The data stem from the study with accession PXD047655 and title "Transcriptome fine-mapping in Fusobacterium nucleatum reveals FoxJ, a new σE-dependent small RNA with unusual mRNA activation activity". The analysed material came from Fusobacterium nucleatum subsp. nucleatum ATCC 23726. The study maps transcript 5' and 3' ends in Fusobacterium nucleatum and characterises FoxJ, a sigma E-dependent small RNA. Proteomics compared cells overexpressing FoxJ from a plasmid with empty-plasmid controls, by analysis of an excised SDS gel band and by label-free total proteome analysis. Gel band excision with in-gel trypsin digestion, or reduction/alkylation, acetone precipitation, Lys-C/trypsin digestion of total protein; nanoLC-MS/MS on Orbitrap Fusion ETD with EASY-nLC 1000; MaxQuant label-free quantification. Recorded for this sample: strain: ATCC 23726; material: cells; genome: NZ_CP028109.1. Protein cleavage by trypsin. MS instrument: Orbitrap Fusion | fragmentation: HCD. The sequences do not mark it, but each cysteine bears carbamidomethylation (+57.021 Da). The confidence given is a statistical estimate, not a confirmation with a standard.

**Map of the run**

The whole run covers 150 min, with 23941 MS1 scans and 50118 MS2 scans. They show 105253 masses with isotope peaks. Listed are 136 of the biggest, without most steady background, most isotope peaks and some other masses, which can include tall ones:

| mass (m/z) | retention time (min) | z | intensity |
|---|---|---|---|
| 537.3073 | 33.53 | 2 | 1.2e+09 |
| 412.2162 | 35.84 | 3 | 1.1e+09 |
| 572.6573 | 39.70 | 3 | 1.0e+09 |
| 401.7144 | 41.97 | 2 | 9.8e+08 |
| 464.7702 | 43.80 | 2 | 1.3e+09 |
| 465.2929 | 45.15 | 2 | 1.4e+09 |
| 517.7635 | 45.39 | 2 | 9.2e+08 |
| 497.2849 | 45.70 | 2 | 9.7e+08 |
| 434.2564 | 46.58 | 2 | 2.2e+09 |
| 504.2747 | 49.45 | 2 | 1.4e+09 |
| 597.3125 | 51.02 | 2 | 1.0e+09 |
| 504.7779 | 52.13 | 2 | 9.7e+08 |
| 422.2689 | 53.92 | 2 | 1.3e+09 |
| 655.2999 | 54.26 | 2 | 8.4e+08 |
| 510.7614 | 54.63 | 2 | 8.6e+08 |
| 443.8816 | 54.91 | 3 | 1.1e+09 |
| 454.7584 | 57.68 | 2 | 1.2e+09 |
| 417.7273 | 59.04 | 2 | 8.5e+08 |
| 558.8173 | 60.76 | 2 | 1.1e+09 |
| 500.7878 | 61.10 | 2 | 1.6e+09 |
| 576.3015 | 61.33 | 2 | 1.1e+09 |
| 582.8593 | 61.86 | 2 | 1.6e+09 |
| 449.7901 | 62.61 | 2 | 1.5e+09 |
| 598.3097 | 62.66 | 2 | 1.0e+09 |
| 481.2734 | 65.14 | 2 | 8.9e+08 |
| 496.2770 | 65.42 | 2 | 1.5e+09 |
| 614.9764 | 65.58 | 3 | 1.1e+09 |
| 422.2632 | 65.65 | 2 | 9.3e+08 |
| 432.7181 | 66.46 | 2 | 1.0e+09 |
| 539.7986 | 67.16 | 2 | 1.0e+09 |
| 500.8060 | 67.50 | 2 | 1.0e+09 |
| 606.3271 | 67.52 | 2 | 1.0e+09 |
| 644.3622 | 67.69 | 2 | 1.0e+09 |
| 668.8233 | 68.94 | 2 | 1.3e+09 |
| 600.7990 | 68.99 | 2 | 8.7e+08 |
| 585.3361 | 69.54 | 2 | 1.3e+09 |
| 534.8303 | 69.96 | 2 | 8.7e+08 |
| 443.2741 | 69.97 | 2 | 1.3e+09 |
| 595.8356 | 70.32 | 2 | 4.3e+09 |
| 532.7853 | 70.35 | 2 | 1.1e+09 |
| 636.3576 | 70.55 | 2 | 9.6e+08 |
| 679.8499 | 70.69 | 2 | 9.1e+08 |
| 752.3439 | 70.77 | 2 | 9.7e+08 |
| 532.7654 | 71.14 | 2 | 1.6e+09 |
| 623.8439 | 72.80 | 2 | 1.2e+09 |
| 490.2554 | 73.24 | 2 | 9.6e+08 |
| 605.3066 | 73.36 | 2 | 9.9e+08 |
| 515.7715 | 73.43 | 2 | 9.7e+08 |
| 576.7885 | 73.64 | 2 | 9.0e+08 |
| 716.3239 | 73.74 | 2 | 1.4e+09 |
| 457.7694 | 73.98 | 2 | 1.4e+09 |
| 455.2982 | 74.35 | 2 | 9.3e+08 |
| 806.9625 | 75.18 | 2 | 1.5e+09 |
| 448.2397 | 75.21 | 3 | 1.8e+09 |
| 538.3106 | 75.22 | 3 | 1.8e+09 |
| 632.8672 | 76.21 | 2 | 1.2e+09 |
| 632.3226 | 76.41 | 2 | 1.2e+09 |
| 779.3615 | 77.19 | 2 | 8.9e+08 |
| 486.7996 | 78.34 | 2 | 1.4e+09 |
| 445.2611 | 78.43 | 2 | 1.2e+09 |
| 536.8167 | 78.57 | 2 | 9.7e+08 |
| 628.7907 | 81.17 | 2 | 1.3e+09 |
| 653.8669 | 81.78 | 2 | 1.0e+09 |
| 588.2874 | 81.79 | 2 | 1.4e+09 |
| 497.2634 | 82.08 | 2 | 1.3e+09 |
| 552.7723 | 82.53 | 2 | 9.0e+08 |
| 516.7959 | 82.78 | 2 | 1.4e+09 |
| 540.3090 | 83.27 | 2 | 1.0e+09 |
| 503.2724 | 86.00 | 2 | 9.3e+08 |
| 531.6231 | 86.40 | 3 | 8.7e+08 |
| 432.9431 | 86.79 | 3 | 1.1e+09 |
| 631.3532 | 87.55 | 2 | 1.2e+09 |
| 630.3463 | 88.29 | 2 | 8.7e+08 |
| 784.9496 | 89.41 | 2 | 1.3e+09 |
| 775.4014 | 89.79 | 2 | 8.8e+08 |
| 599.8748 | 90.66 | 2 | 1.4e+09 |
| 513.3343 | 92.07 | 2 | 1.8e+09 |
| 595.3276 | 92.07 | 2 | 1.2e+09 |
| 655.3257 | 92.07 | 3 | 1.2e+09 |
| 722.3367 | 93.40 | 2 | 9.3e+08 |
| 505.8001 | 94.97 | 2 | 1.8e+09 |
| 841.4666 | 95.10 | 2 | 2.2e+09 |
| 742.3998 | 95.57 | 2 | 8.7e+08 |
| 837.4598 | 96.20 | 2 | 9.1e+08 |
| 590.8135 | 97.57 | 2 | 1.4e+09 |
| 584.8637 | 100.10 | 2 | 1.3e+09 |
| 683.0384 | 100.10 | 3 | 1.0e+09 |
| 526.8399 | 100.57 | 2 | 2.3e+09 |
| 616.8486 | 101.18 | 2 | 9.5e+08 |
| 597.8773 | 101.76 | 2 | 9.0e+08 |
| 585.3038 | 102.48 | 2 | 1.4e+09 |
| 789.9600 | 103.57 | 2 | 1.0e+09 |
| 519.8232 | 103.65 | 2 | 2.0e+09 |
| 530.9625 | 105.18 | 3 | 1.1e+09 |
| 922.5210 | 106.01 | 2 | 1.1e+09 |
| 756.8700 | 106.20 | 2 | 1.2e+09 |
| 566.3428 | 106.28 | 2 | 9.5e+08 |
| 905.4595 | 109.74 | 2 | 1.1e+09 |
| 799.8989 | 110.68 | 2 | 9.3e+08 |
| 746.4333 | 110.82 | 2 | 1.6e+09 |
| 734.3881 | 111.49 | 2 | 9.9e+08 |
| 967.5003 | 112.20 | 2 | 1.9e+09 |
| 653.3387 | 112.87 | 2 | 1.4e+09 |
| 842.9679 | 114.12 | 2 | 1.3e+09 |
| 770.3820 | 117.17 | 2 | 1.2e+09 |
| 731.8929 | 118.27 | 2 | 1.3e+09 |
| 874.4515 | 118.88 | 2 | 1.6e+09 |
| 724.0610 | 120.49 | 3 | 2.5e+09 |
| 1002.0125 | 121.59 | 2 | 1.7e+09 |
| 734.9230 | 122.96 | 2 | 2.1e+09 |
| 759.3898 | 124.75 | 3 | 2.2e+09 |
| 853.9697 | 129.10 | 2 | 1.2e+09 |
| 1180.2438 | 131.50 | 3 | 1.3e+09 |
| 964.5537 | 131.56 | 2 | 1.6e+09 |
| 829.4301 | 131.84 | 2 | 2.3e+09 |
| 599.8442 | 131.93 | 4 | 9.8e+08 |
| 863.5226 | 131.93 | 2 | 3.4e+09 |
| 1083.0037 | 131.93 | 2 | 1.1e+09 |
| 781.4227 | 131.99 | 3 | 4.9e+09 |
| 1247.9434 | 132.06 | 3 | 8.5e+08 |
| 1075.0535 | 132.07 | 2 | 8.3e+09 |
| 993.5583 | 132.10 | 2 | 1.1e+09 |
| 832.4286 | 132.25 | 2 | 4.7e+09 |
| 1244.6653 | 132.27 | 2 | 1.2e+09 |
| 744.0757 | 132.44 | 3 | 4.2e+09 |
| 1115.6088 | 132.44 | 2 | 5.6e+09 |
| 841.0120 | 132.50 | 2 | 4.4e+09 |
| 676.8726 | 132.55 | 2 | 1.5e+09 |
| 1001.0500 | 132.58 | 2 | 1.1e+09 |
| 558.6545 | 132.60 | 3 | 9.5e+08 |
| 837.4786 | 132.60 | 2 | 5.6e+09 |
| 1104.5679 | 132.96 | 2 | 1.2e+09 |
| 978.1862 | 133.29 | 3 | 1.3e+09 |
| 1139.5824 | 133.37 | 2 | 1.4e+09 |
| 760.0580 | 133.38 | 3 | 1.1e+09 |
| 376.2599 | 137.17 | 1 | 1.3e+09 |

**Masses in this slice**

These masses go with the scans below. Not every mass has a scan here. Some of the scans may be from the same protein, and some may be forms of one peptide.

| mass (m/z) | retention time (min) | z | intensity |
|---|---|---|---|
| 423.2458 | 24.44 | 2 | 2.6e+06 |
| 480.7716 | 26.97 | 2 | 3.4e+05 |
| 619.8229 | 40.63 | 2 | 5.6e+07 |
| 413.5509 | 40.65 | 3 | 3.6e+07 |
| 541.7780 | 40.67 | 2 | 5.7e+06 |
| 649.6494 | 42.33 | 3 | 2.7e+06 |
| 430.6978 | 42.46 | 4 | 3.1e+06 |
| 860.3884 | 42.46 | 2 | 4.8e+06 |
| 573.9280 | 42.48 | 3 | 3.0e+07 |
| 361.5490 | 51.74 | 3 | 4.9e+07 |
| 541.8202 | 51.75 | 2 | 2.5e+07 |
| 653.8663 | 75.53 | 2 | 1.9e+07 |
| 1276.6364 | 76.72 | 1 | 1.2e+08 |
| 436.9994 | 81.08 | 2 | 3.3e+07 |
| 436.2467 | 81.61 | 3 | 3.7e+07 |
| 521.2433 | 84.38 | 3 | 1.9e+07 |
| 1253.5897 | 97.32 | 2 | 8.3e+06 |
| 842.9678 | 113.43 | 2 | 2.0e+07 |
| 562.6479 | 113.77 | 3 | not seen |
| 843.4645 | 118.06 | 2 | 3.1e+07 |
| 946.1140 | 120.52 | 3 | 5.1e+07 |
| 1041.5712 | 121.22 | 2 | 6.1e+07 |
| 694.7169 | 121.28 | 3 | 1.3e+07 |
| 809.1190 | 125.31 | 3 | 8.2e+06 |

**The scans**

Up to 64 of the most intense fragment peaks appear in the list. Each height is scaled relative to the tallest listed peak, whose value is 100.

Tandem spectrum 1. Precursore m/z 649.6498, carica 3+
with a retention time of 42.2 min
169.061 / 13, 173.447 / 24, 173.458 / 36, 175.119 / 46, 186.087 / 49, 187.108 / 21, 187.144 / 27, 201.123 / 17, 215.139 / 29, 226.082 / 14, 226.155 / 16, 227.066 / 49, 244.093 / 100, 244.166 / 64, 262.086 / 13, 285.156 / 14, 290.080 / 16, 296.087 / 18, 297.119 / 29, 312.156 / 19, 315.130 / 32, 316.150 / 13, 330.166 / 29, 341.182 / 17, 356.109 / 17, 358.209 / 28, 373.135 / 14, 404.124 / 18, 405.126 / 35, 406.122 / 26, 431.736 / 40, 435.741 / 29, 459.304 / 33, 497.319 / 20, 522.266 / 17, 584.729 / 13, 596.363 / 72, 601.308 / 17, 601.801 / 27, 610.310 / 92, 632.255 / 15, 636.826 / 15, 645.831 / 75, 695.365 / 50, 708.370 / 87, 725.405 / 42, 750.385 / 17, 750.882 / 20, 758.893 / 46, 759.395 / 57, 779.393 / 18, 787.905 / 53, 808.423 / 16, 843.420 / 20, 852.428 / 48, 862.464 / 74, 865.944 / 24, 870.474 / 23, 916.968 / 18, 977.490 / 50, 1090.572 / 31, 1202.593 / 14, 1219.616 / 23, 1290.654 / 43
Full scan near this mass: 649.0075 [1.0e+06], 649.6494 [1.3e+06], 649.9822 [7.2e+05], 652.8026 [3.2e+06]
Top candidate: DQEGQVAEIDHEHGRVK - 99%
Marked peaks: 186.087 [internal-GQ], 226.082 [b(2)-H2O], 227.066 [b(2)-NH3], 244.093 [b(2)], 285.156 [internal-GQV], 297.119 [internal-QEG-H2O], 315.130 [internal-QEG], 356.109 [b(3)-NH3], 373.135 [b(3)], 431.736 [y(7)++], 459.304 [y(4)], 596.363 [y(5)], 601.308 [y(10)-H2O++], 601.801 [y(10)-NH3++], 610.310 [y(10)++], 636.826 [y(11)-H2O++], 645.831 [y(11)++], 695.365 [y(12)++], 725.405 [y(6)], 750.385 [y(13)-H2O++], 750.882 [y(13)-NH3++], 759.395 [y(13)++], 779.393 [y(14)-NH3++], 787.905 [y(14)++], 843.420 [y(15)-H2O++], 852.428 [y(15)++], 862.464 [y(7)], 977.490 [y(8)], 1090.572 [y(9)], 1202.593 [y(10)-NH3], 1219.616 [y(10)], 1290.654 [y(11)]

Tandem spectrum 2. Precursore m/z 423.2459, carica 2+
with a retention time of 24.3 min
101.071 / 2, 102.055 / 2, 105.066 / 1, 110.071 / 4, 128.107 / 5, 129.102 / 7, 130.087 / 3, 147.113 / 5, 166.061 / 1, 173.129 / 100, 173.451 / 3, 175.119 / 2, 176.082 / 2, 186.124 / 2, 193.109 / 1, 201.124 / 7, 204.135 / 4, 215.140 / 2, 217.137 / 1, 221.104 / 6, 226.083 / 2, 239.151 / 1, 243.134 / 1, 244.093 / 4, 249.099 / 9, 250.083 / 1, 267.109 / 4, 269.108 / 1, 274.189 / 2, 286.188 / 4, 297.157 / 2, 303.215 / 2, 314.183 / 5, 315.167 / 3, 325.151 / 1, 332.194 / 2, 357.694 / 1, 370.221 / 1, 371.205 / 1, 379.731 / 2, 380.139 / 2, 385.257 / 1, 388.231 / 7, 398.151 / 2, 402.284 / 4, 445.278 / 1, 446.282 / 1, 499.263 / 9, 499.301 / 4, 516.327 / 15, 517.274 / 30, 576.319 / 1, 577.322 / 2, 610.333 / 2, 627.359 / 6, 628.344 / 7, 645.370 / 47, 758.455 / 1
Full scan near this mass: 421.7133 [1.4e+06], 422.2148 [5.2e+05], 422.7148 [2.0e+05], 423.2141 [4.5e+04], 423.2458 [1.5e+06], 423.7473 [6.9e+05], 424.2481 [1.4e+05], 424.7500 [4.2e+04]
Top candidate: SIENVRK - 99%
Marked peaks: 102.055 [imm E], 129.102 [y(1)-H2O], 130.087 [y(1)-NH3], 147.113 [y(1)], 173.129 [a(2)], 201.124 [b(2)], 215.140 [internal-IE-CO], 226.083 [internal-EN-H2O], 243.134 [internal-IE], 244.093 [internal-EN], 286.188 [y(2)-NH3], 303.215 [y(2)], 314.183 [y(5)-H2O++], 370.221 [internal-NVR], 379.731 [y(6)++], 385.257 [y(3)-NH3], 402.284 [y(3)], 499.263 [internal-ENVR], 499.301 [y(4)-NH3], 516.327 [y(4)], 627.359 [y(5)-H2O], 628.344 [y(5)-NH3], 645.370 [y(5)], 758.455 [y(6)]

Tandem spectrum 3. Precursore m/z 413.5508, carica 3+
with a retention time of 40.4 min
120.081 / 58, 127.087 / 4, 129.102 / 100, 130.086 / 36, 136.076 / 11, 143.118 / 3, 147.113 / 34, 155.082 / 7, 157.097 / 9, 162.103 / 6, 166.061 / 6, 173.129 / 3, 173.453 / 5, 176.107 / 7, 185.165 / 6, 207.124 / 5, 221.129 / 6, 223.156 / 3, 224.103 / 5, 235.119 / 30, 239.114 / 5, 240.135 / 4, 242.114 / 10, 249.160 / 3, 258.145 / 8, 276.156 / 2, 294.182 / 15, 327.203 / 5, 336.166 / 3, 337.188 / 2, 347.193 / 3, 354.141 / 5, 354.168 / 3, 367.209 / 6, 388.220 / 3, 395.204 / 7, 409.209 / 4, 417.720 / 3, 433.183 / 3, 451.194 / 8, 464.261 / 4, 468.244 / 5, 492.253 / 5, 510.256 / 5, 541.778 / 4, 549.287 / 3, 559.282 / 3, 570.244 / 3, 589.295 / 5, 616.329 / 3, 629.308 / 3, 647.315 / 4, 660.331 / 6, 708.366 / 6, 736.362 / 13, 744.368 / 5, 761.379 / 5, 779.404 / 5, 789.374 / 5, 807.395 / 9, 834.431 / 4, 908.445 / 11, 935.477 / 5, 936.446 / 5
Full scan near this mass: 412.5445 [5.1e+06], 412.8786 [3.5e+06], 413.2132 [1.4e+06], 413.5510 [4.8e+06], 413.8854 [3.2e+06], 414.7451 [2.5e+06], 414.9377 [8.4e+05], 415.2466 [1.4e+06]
Top candidate: GVFTTRTEAEK - 99%
Marked peaks: 120.081 [imm F], 129.102 [a(2)], 130.086 [y(1)-NH3], 147.113 [y(1)], 157.097 [b(2)], 258.145 [y(2)-H2O], 276.156 [y(2)], 347.193 [y(3)], 409.209 [y(7)-NH3++], 417.720 [y(7)++], 468.244 [y(8)++], 541.778 [y(9)++], 834.431 [y(7)], 935.477 [y(8)]

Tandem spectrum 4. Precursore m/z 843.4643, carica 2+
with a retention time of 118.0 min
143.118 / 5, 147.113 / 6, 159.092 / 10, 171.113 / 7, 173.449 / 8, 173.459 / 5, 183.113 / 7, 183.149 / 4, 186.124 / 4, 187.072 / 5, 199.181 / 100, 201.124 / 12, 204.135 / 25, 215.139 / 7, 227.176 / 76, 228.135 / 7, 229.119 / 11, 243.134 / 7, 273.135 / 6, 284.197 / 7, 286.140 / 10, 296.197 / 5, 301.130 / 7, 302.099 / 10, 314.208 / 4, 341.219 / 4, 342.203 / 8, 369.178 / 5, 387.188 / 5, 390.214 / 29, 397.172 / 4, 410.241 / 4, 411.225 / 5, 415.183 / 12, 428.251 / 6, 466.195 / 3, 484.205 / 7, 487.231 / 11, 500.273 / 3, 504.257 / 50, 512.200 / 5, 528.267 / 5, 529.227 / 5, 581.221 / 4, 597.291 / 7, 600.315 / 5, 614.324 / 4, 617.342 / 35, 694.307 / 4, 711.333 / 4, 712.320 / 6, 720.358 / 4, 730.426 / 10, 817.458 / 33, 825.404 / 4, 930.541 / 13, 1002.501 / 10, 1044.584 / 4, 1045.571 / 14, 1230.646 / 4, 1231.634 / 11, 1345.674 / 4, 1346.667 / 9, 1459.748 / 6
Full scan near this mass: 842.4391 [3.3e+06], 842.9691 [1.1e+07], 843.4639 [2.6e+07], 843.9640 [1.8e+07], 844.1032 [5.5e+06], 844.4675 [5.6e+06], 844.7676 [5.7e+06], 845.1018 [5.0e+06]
Top candidate: ILLDGEN[+0.9840]LSIINWGK - 98%
Marked peaks: 147.113 [y(1)], 159.092 [imm W], 183.113 [internal-LS-H2O], 186.124 [y(2)-H2O], 187.072 [internal-GE], 199.181 [a(2)], 201.124 [internal-LS], 204.135 [y(2)], 227.176 [b(2)], 228.135 [internal-IN], 229.119 [internal-LD], 273.135 [internal-NW-CO], 286.140 [internal-LDG], 296.197 [internal-LSI-H2O], 301.130 [internal-NW], 302.099 [internal-DGE], 314.208 [internal-LSI], 341.219 [internal-IIN], 342.203 [internal-LLD], 390.214 [y(3)], 415.183 [internal-LDGE], 428.251 [internal-SIIN], 487.231 [y(4)-NH3], 504.257 [y(4)], 600.315 [y(5)-NH3], 617.342 [y(5)], 730.426 [y(6)], 817.458 [y(7)], 930.541 [y(8)], 1045.571 [y(9)], 1231.634 [y(11)], 1346.667 [y(12)], 1459.748 [y(13)]

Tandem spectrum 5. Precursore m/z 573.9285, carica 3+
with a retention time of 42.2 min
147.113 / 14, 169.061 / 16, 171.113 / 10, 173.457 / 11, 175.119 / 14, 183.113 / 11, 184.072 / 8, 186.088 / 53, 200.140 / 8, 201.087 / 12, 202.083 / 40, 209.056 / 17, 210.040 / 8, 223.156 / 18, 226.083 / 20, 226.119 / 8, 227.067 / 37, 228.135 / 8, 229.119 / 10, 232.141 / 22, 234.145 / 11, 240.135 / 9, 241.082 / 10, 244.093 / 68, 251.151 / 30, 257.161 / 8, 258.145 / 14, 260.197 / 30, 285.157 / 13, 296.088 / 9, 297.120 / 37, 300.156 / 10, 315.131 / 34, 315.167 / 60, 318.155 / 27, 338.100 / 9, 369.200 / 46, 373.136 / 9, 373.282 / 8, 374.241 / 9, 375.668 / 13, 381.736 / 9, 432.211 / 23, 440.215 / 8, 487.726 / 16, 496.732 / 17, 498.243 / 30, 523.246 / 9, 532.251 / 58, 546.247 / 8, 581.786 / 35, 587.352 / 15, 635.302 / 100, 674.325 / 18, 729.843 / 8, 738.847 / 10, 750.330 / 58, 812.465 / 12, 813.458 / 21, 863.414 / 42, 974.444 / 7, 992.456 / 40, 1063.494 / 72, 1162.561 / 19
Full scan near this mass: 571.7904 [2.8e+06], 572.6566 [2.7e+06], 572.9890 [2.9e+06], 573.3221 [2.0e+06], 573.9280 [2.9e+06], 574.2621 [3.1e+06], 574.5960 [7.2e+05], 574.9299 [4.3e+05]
Against scan 1, this peptide measures about 227.16 Da lighter. The peaks in common include that scan's b(2) and b(3). Shifted by that mass, divided by the ion's charge: that scan's y(4) to 232.141 (y(2) here), y(5) to 369.200 (y(3) here), y(6) to 498.243 (y(4) here), y(7) to 635.302 (y(5) here), y(7)++ to 318.155 (y(5)++ here).
Top candidate: DQEGQVAEIDHEHGR - 99%
Marked peaks: 171.113 [internal-VA], 175.119 [y(1)], 186.088 [internal-GQ], 200.140 [internal-QV-CO], 201.087 [internal-AE], 226.083 [b(2)-H2O], 227.067 [b(2)-NH3], 228.135 [internal-QV], 229.119 [internal-ID], 232.141 [y(2)], 244.093 [b(2)], 285.157 [internal-GQV], 297.120 [internal-QEG-H2O], 300.156 [internal-VAE], 315.131 [internal-QEG], 318.155 [y(5)++], 369.200 [y(3)], 373.136 [b(3)], 375.668 [y(6)++], 432.211 [y(7)++], 487.726 [y(8)-H2O++], 496.732 [y(8)++], 498.243 [y(4)], 523.246 [y(9)-H2O++], 532.251 [y(9)++], 581.786 [y(10)++], 635.302 [y(5)], 674.325 [y(12)++], 729.843 [y(13)-H2O++], 738.847 [y(13)++], 750.330 [y(6)], 863.414 [y(7)], 974.444 [y(8)-H2O], 992.456 [y(8)], 1063.494 [y(9)], 1162.561 [y(10)]

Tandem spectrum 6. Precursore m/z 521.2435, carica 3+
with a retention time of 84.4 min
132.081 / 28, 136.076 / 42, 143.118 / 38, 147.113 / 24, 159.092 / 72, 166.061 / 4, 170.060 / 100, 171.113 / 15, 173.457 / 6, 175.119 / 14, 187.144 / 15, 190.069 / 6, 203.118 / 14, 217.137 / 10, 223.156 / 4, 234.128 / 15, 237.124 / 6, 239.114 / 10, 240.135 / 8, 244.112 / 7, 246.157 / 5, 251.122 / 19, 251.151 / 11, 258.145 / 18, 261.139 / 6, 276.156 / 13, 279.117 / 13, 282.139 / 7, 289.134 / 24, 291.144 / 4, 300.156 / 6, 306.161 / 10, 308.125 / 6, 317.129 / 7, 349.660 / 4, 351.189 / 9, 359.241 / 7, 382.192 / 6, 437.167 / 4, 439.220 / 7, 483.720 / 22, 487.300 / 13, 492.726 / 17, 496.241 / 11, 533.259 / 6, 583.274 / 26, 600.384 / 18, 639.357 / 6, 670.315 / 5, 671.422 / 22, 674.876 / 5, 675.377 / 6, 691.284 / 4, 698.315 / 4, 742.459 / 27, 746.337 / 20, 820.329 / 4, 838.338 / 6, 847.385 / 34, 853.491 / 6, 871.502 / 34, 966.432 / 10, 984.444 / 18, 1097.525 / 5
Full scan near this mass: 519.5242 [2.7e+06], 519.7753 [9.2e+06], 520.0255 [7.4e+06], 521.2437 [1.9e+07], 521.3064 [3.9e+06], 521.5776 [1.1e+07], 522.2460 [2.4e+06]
Top candidate: WFMIHTYSGYEK - 99%
Marked peaks: 136.076 [imm Y], 147.113 [y(1)], 159.092 [imm W], 258.145 [y(2)-H2O], 276.156 [y(2)], 306.161 [a(2)], 308.125 [internal-YSG], 382.192 [internal-MIH], 437.167 [internal-SGYE], 439.220 [y(3)], 483.720 [y(8)-H2O++], 492.726 [y(8)++], 496.241 [y(4)], 583.274 [y(5)], 746.337 [y(6)], 847.385 [y(7)], 966.432 [y(8)-H2O], 984.444 [y(8)], 1097.525 [y(9)]
Probable second peptide in the scan: GIEAALQLAR [z=2] - 171.113 [b(2)], 175.119 [y(1)], 246.157 [y(2)], 300.156 [b(3)], 359.241 [y(3)], 487.300 [y(4)], 600.384 [y(5)], 671.422 [y(6)], 742.459 [y(7)], 871.502 [y(8)]

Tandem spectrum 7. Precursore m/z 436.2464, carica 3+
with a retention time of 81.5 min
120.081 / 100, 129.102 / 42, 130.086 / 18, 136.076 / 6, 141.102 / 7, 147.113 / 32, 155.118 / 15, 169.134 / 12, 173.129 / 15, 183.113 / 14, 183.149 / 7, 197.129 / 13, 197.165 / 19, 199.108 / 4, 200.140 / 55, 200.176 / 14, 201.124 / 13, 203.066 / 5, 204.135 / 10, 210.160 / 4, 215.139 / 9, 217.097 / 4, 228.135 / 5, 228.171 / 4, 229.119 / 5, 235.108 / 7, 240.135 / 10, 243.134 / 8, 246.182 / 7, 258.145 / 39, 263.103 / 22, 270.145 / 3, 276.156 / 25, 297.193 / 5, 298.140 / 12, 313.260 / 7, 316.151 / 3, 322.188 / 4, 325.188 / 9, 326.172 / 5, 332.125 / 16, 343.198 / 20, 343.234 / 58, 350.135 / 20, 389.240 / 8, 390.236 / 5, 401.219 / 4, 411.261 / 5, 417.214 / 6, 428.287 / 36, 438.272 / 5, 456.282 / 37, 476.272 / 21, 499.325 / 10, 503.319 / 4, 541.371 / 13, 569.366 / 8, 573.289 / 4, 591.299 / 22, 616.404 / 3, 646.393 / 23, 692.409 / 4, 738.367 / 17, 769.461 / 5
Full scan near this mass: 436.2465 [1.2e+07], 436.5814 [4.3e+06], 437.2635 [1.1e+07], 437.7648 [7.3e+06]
Top candidate: KVDIIFDSIEK - 99%
Marked peaks: 120.081 [imm F], 129.102 [y(1)-H2O], 130.086 [y(1)-NH3], 147.113 [y(1)], 173.129 [internal-SI-CO], 183.113 [internal-SI-H2O], 200.176 [a(2)], 201.124 [internal-SI], 203.066 [internal-DS], 210.160 [b(2)-H2O], 215.139 [internal-IE-CO], 228.171 [b(2)], 229.119 [internal-DI], 235.108 [internal-FD-CO], 243.134 [internal-IE], 258.145 [y(2)-H2O], 263.103 [internal-FD], 276.156 [y(2)], 298.140 [internal-DSI-H2O], 316.151 [internal-DSI], 325.188 [b(3)-H2O], 326.172 [b(3)-NH3], 332.125 [internal-FDS-H2O], 343.198 [b(3)], 350.135 [internal-FDS], 389.240 [y(3)], 428.287 [a(4)], 438.272 [b(4)-H2O], 456.282 [b(4)], 476.272 [y(4)], 541.371 [a(5)], 569.366 [b(5)], 573.289 [y(5)-H2O], 591.299 [y(5)], 738.367 [y(6)]

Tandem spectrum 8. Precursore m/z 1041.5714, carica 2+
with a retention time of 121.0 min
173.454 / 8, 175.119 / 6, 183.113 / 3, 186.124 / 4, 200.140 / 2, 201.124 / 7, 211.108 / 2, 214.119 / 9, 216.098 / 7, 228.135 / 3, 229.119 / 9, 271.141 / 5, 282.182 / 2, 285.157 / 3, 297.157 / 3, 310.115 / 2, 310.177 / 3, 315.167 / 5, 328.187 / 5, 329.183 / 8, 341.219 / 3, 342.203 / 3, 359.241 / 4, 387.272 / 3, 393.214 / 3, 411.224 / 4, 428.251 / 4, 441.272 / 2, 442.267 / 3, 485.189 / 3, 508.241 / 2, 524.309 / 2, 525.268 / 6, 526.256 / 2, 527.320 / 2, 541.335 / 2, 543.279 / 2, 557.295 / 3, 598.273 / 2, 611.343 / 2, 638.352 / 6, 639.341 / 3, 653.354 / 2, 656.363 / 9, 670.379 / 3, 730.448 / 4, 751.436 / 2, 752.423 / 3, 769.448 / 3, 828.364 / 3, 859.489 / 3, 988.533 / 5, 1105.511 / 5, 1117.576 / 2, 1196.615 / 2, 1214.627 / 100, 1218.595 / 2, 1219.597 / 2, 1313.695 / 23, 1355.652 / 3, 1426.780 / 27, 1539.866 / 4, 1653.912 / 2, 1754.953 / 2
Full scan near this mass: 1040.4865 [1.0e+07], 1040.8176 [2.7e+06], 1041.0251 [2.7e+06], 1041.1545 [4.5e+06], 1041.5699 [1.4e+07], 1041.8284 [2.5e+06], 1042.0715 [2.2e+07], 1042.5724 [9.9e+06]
Top candidate: EVVTNILVPEEELTEIVR - 99%
Marked peaks: 175.119 [y(1)], 200.140 [internal-NI-CO], 201.124 [a(2)], 211.108 [b(2)-H2O], 216.098 [internal-TN], 228.135 [internal-NI], 229.119 [b(2)], 297.157 [internal-VTN-H2O], 310.177 [b(3)-H2O], 315.167 [internal-VTN], 328.187 [b(3)], 329.183 [internal-TNI], 341.219 [internal-NIL], 342.203 [internal-EIV], 387.272 [y(3)], 411.224 [b(4)-H2O], 428.251 [internal-VTNI], 442.267 [internal-TNIL], 485.189 [internal-PEEE], 525.268 [b(5)-H2O], 526.256 [b(5)-NH3], 543.279 [b(5)], 598.273 [internal-PEEEL], 638.352 [b(6)-H2O], 639.341 [b(6)-NH3], 656.363 [b(6)], 730.448 [y(6)], 751.436 [b(7)-H2O], 752.423 [b(7)-NH3], 769.448 [b(7)], 859.489 [y(7)], 988.533 [y(8)], 1117.576 [y(9)], 1196.615 [y(10)-H2O], 1214.627 [y(10)], 1313.695 [y(11)], 1426.780 [y(12)], 1539.866 [y(13)], 1653.912 [y(14)], 1754.953 [y(15)]
Probable second peptide in the scan: NVGLFCGNEELNSLTDHIGMGAEWDLAR [z=3] - 214.119 [b(2)], 271.141 [b(3)], 359.241 [y(3)], 1105.511 [y(10)], 1218.595 [y(11)], 1355.652 [y(12)]

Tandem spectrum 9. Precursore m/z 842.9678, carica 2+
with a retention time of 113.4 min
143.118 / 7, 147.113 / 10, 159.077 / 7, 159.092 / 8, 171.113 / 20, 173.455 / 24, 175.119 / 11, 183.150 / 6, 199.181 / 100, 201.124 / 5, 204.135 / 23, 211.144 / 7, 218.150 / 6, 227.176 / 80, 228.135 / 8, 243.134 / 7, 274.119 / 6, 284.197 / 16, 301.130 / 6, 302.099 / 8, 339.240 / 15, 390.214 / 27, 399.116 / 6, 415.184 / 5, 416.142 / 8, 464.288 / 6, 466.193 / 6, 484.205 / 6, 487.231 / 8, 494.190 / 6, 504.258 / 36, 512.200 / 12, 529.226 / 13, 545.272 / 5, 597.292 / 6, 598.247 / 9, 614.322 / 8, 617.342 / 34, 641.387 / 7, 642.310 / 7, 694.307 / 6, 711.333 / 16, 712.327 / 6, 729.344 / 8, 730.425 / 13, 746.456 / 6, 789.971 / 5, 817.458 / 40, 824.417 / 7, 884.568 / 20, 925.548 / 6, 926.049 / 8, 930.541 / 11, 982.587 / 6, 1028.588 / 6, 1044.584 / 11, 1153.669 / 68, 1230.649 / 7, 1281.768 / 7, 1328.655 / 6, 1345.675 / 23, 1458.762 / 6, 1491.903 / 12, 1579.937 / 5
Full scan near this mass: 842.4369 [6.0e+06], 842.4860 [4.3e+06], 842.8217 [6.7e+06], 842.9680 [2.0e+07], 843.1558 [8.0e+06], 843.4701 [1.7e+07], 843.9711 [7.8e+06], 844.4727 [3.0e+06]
Compared with scan 4, the neutral mass is about 0.99 Da lighter. The peaks in common include that scan's y(1), y(2), y(3), y(4), y(5), y(6), y(7) and y(8). Shifted by that mass: that scan's y(9) to 1044.584, y(11) to 1230.649, y(12) to 1345.675, y(13) to 1458.762.
Top candidate: ILLDGENLSIINWGK - 99%
Marked peaks: 147.113 [y(1)], 159.092 [imm W], 199.181 [a(2)], 201.124 [internal-LS], 204.135 [y(2)], 227.176 [b(2)], 228.135 [internal-NL], 301.130 [internal-NW], 302.099 [internal-DGE], 390.214 [y(3)], 415.184 [internal-LDGE], 416.142 [internal-DGEN], 487.231 [y(4)-NH3], 504.258 [y(4)], 617.342 [y(5)], 730.425 [y(6)], 817.458 [y(7)], 930.541 [y(8)], 1044.584 [y(9)], 1230.649 [y(11)], 1328.655 [y(12)-NH3], 1345.675 [y(12)], 1458.762 [y(13)]

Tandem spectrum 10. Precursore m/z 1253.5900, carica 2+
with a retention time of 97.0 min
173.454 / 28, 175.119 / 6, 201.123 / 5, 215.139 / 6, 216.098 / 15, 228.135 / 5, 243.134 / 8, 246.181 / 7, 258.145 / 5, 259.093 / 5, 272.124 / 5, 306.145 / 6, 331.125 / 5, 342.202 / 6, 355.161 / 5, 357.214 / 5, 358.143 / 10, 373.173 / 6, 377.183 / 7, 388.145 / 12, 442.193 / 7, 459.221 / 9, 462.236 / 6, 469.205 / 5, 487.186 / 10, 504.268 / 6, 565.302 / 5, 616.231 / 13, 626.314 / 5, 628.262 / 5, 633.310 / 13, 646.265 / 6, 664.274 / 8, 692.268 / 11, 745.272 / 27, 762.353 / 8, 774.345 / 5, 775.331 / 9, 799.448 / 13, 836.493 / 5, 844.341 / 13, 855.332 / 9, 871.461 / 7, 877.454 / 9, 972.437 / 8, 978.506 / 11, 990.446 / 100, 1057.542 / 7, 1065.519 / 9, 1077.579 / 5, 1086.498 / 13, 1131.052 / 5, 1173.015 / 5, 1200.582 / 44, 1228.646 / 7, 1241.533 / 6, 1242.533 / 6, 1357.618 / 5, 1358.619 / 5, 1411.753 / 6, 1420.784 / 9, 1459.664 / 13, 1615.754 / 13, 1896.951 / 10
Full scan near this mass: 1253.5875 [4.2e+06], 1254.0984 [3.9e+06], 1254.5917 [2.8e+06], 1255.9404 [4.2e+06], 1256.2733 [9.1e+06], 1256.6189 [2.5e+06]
Top candidate: NTN[+0.9840]GVTGFVGVGSDPIPMEEEEVK - 90%
Marked peaks: 201.123 [internal-VT], 216.098 [b(2)], 246.181 [y(2)], 258.145 [internal-GVT], 259.093 [internal-EE], 272.124 [internal-N[+0.9840]GV], 306.145 [internal-TGF], 331.125 [b(3)], 357.214 [y(3)-H2O], 358.143 [internal-PME], 373.173 [internal-TN[+0.9840]GV], 388.145 [b(4)], 469.205 [b(5)-H2O], 487.186 [internal-PMEE], 504.268 [y(4)], 616.231 [internal-PMEEE], 628.262 [b(7)-NH3], 633.310 [y(5)], 745.272 [internal-PMEEEE], 762.353 [y(6)], 774.345 [b(8)-H2O], 775.331 [b(8)-NH3], 972.437 [y(8)-H2O], 990.446 [y(8)], 1086.498 [y(9)-NH3], 1200.582 [y(10)], 1459.664 [y(13)], 1615.754 [y(15)]

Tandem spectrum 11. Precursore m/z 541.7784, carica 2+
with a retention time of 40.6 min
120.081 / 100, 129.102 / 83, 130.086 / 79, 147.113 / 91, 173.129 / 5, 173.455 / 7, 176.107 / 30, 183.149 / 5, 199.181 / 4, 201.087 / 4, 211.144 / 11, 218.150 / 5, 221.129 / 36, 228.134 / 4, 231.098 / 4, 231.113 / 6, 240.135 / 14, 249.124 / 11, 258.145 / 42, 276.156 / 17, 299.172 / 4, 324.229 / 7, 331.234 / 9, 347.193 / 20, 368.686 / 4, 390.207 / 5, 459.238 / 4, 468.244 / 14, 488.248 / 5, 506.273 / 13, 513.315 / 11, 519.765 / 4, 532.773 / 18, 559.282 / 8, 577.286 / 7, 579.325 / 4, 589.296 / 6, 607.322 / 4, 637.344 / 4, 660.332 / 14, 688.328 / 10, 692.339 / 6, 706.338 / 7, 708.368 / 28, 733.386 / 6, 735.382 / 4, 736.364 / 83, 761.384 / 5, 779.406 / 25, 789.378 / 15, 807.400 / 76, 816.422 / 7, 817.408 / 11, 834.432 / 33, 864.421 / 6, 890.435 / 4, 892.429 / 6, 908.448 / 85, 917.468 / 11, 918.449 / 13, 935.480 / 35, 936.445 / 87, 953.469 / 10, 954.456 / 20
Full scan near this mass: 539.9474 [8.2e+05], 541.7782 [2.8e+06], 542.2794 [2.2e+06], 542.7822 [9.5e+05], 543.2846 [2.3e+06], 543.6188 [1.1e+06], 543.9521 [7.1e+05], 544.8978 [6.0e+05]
Compared with scan 3, the neutral mass is about 156.09 Da lighter. The two peak together, so the shorter may have broken off the longer in the ion source. The peaks in common include scan 3's y(1), y(2), y(3), y(7), y(8) and y(8)++.
Top candidate: FTTRTEAEK - 99%
Marked peaks: 120.081 [imm F], 129.102 [y(1)-H2O], 130.086 [y(1)-NH3], 147.113 [y(1)], 201.087 [internal-EA], 221.129 [a(2)], 231.098 [internal-TE], 231.113 [b(2)-H2O], 249.124 [b(2)], 258.145 [y(2)-H2O], 276.156 [y(2)], 347.193 [y(3)], 368.686 [b(6)++], 459.238 [y(8)-H2O++], 468.244 [y(8)++], 488.248 [internal-TRTE], 506.273 [b(4)], 532.773 [parent-H2O++], 577.286 [y(5)], 579.325 [a(5)], 607.322 [b(5)], 708.368 [a(6)], 733.386 [y(6)], 736.364 [b(6)], 779.406 [a(7)], 807.400 [b(7)], 816.422 [y(7)-H2O], 817.408 [y(7)-NH3], 834.432 [y(7)], 908.448 [a(8)], 917.468 [y(8)-H2O], 935.480 [y(8)], 936.445 [b(8)]

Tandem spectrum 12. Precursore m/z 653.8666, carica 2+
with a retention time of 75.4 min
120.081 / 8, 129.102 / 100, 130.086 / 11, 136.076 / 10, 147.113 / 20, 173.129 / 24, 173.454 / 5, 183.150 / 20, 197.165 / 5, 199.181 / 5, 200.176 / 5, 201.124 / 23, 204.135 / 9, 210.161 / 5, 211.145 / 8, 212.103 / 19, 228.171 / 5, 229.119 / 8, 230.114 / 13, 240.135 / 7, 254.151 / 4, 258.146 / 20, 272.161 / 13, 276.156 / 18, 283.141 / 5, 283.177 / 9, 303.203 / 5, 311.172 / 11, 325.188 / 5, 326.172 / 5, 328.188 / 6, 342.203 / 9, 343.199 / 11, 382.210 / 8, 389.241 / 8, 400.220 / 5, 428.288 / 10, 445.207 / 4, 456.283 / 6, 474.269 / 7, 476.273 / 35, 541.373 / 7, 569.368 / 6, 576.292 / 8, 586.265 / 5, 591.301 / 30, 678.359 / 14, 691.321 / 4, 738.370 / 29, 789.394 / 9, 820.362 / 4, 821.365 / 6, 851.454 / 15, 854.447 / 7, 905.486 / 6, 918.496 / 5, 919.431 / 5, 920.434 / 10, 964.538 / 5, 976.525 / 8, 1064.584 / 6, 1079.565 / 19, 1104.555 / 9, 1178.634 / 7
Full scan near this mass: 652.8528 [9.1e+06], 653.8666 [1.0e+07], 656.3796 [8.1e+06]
The same neutral mass as scan 7, at another charge, but 6 min earlier. Shared peaks include scan 7's b(4), b(5), y(1), y(2), y(3), y(4), y(5) and y(6).
Top candidate: KVDIIFDSIEK - 99%
Marked peaks: 120.081 [imm F], 129.102 [y(1)-H2O], 130.086 [y(1)-NH3], 147.113 [y(1)], 200.176 [a(2)], 210.161 [b(2)-H2O], 211.145 [b(2)-NH3], 228.171 [b(2)], 258.146 [y(2)-H2O], 276.156 [y(2)], 325.188 [b(3)-H2O], 326.172 [b(3)-NH3], 328.188 [internal-VDI], 342.203 [internal-DII], 343.199 [b(3)], 389.241 [y(3)], 428.288 [a(4)], 456.283 [b(4)], 476.273 [y(4)], 541.373 [a(5)], 569.368 [b(5)], 591.301 [y(5)], 738.370 [y(6)], 851.454 [y(7)], 918.496 [b(8)], 964.538 [y(8)], 1079.565 [y(9)], 1178.634 [y(10)]
Probable second peptide in the scan: GATVAVQGFGNVGK [z=2] - 204.135 [y(2)], 230.114 [b(3)], 303.203 [y(3)], 400.220 [b(5)], 474.269 [y(5)], 678.359 [y(7)], 905.486 [y(9)], 976.525 [y(10)]

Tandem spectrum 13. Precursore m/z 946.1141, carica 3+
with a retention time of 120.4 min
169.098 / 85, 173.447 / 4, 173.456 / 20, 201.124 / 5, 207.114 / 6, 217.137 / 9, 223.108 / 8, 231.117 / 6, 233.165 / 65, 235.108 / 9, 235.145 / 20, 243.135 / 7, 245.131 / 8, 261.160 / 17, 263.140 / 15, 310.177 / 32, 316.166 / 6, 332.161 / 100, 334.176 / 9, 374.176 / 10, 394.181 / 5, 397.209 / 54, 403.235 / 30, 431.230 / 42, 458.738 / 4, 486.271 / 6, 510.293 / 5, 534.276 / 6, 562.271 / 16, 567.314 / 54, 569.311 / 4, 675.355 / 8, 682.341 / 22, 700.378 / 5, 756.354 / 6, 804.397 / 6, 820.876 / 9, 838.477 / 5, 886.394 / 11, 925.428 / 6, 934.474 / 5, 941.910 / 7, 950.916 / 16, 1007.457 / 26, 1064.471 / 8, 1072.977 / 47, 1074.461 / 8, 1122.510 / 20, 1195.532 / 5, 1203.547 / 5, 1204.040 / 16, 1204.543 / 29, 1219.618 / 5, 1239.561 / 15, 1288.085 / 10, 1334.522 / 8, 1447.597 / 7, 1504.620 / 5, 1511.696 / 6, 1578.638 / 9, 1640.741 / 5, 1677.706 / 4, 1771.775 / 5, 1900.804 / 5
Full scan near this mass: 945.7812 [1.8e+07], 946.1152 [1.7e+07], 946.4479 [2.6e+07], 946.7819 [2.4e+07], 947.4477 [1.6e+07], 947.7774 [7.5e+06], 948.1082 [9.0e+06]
Top candidate: LFPAYVMLEMEATREENEN[+0.9840]GISYK via the M+1 peak - 85%
Marked peaks: 169.098 [internal-PA], 201.124 [internal-IS], 207.114 [internal-AY-CO], 217.137 [internal-ML-CO], 231.117 [internal-VM], 233.165 [a(2)], 235.108 [internal-AY], 235.145 [internal-YV-CO], 243.135 [internal-LE], 245.131 [internal-ML], 261.160 [b(2)], 263.140 [internal-YV], 310.177 [y(2)], 316.166 [internal-FPA], 332.161 [internal-PAY], 334.176 [internal-AYV], 374.176 [internal-MLE], 394.181 [internal-YVM], 397.209 [y(3)], 431.230 [internal-PAYV], 510.293 [y(4)], 562.271 [internal-PAYVM], 567.314 [y(5)], 675.355 [internal-PAYVML], 682.341 [y(6)], 756.354 [y(13)++], 820.876 [y(14)++], 886.394 [y(15)++], 925.428 [y(8)], 941.910 [y(16)-H2O++], 950.916 [y(16)++], 1007.457 [y(17)++], 1064.471 [y(18)-NH3++], 1072.977 [y(18)++], 1122.510 [y(19)++], 1195.532 [y(20)-NH3++], 1204.040 [y(20)++], 1204.543 [y(20)++ 13C], 1239.561 [y(21)++], 1288.085 [y(22)++], 1511.696 [y(13)], 1640.741 [y(14)], 1771.775 [y(15)]

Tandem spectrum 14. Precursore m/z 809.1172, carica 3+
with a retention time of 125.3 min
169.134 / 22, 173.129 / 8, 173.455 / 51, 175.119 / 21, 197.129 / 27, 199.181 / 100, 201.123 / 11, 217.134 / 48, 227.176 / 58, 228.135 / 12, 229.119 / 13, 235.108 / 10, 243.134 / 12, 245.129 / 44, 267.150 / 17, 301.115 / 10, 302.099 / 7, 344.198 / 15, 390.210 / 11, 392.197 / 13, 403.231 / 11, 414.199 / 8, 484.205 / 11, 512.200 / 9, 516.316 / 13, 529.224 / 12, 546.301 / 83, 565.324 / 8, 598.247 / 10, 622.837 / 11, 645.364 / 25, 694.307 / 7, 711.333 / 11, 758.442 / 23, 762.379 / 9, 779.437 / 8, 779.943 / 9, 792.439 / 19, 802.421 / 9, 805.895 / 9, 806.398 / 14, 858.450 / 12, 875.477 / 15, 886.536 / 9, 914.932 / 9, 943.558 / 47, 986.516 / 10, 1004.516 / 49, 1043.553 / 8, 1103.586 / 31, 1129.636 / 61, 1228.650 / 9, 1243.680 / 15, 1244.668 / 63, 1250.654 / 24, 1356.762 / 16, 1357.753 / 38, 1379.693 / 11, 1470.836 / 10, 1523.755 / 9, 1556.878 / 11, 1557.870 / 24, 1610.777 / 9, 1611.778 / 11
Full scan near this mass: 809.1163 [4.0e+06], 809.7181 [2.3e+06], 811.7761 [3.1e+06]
Compared with scan 4, the neutral mass is about 739.42 Da heavier. The peaks in common include that scan's b(2). Shifted by that mass: that scan's y(1) to 886.536 (y(7) here), y(2) to 943.558 (y(8) here), y(3) to 1129.636 (y(9) here).
Top candidate: ILLDGENLSIIN[+0.9840]WGKLEIVER - 99%
Marked peaks: 173.129 [internal-LS-CO], 175.119 [y(1)], 199.181 [a(2)], 201.123 [internal-LS], 227.176 [b(2)], 228.135 [internal-NL], 229.119 [internal-LD], 243.134 [internal-LE], 301.115 [internal-GEN], 302.099 [internal-DGE], 403.231 [y(3)], 414.199 [internal-GENL], 516.316 [y(4)], 565.324 [y(9)++], 622.837 [y(10)++], 645.364 [y(5)], 758.442 [y(6)], 779.437 [y(13)++], 779.943 [y(13)++ 13C], 886.536 [y(7)], 943.558 [y(8)], 1043.553 [y(18)++], 1129.636 [y(9)], 1244.668 [y(10)], 1357.753 [y(11)], 1470.836 [y(12)], 1557.870 [y(13)]

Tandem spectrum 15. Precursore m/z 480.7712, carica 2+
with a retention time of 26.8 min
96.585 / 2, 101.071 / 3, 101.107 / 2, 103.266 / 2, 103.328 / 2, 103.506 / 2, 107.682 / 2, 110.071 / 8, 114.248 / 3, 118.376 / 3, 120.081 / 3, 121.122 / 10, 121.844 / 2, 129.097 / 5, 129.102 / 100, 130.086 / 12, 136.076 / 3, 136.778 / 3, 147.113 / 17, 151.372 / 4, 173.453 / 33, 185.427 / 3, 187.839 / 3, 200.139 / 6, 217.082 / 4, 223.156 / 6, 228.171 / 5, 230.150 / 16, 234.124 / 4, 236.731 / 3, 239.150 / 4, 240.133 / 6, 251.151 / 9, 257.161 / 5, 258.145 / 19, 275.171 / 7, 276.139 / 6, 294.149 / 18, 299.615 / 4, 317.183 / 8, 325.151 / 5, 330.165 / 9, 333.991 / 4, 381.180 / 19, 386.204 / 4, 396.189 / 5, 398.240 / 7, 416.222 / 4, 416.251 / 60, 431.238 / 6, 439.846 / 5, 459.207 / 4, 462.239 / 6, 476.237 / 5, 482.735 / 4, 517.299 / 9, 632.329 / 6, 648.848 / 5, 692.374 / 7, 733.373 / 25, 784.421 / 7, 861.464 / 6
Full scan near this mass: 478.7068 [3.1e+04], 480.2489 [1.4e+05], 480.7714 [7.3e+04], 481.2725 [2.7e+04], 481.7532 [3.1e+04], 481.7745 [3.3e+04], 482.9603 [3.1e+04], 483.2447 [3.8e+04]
Top candidate: VKTDLEQK - 99%
Marked peaks: 101.071 [imm Q], 101.107 [imm K], 129.102 [y(1)-H2O], 130.086 [y(1)-NH3], 147.113 [y(1)], 228.171 [b(2)], 257.161 [y(2)-H2O], 258.145 [y(2)-NH3], 275.171 [y(2)], 330.165 [internal-TDL], 386.204 [y(3)-H2O], 431.238 [y(7)++], 459.207 [internal-TDLE], 517.299 [y(4)], 632.329 [y(5)], 733.373 [y(6)], 861.464 [y(7)]

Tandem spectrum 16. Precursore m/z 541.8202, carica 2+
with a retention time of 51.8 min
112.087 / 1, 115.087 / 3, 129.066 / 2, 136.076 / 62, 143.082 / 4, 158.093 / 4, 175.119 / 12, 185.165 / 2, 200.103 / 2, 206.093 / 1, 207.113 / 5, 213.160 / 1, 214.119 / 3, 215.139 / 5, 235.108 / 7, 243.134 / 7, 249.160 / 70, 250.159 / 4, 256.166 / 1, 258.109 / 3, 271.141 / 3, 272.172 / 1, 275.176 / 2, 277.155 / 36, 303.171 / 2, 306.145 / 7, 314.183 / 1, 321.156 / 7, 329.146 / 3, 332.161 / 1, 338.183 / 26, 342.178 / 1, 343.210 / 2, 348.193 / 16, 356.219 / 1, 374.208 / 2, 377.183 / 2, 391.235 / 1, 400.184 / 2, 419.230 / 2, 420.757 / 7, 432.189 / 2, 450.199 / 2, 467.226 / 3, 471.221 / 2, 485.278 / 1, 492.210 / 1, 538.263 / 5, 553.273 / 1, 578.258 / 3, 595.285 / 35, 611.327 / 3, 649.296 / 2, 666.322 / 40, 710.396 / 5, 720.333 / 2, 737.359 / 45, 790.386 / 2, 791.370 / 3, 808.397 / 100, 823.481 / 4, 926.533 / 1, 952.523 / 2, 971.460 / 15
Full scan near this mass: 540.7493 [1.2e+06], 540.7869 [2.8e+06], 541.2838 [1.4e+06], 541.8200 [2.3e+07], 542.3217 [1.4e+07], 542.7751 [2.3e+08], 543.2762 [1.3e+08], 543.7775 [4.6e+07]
Top candidate: LEIVERAPR - 90%
Marked peaks: 112.087 [imm R-NH3], 158.093 [y(1)-NH3], 175.119 [y(1)], 215.139 [a(2)], 243.134 [b(2)], 250.159 [y(4)++], 272.172 [y(2)], 343.210 [y(3)], 356.219 [b(3)], 420.757 [y(7)++], 485.278 [y(8)++], 611.327 [y(5)-NH3], 710.396 [y(6)-NH3], 823.481 [y(7)-NH3], 952.523 [y(8)-NH3]
Probable second peptide in the scan: LYAAAGAEYR [z=2] - 277.155 [b(2)], 338.183 [y(2)], 348.193 [b(3)], 419.230 [b(4)], 467.226 [y(3)], 538.263 [y(4)], 595.285 [y(5)], 666.322 [y(6)], 737.359 [y(7)], 808.397 [y(8)], 971.460 [y(9)]

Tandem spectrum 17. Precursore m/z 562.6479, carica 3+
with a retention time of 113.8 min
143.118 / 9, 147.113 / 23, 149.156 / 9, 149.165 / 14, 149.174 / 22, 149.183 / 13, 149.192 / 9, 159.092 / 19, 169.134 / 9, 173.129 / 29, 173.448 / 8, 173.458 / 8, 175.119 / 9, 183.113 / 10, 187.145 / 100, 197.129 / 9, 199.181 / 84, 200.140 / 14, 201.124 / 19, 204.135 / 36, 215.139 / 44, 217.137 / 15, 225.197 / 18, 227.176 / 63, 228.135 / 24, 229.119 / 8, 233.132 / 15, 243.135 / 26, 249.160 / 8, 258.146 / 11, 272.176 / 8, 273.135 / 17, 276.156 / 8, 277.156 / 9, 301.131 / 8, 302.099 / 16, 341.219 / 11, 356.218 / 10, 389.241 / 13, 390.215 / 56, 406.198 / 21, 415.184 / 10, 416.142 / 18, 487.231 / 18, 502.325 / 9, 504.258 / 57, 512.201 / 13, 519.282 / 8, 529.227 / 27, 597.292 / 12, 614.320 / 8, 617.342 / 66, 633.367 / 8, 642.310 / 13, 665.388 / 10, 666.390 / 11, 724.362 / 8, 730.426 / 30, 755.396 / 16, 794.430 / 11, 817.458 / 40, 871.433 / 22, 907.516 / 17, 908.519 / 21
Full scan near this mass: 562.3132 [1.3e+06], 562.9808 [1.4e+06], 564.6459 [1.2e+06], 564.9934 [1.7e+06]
Top candidate: ILLDGENLSIINWGK via the M+1 peak - 99%
Marked peaks: 147.113 [y(1)], 159.092 [imm W], 199.181 [a(2)], 204.135 [y(2)], 227.176 [b(2)], 302.099 [internal-DGE], 341.219 [internal-IIN], 390.215 [y(3)], 415.184 [internal-LDGE], 416.142 [internal-DGEN], 487.231 [y(4)-NH3], 504.258 [y(4)], 617.342 [y(5)], 730.426 [y(6)], 755.396 [b(7)], 817.458 [y(7)]

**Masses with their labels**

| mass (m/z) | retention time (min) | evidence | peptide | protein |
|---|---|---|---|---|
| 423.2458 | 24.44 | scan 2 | SIENVRK | nusG |
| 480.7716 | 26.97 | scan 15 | VKTDLEQK | nusG |
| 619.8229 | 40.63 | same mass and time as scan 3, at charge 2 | GVFTTRTEAEK | hup |
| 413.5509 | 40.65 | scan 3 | GVFTTRTEAEK | hup |
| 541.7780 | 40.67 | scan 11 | FTTRTEAEK | hup |
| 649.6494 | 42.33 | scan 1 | DQEGQVAEIDHEHGRVK | nusG |
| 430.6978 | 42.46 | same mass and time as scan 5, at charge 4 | DQEGQVAEIDHEHGR | nusG |
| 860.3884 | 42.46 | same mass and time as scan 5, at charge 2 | DQEGQVAEIDHEHGR | nusG |
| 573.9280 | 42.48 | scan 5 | DQEGQVAEIDHEHGR | nusG |
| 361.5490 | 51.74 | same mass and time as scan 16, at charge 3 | LEIVERAPR | hup |
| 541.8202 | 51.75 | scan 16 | LEIVERAPR | hup |
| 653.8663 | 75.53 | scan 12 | KVDIIFDSIEK | hup |
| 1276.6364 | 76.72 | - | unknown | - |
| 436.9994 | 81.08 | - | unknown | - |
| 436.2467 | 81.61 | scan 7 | KVDIIFDSIEK | hup |
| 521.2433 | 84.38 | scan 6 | WFMIHTYSGYEK | nusG |
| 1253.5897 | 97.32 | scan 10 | NTN[+0.9840]GVTGFVGVGSDPIPMEEEEVK | nusG |
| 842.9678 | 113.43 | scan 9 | ILLDGENLSIINWGK | hup |
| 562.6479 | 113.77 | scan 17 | ILLDGENLSIINWGK via the M+1 peak | hup |
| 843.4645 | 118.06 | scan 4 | ILLDGEN[+0.9840]LSIINWGK | hup |
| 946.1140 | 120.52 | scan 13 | LFPAYVMLEMEATREENEN[+0.9840]GISYK via the M+1 peak | nusG |
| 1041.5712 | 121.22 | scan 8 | EVVTNILVPEEELTEIVR | nusG |
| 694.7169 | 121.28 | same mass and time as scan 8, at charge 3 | EVVTNILVPEEELTEIVR | nusG |
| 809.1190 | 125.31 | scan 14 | ILLDGENLSIIN[+0.9840]WGKLEIVER | hup |

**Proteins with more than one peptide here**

- Scans 1, 2, 5, 6, 8, 10, 13 and 15: 8 peptides of Transcription termination/antitermination protein NusG (nusG, D5RF69). These scans cover residues 2-20, 22-29, 37-54, 64-87, 98-121 and 155-171 of its 193 residues.
- Scans 3, 4, 7, 9, 11, 12, 14, 16 and 17: 6 peptides of DNA-binding protein HU (hup, D5RDR6). These scans cover residues 14-59 of its 91 residues.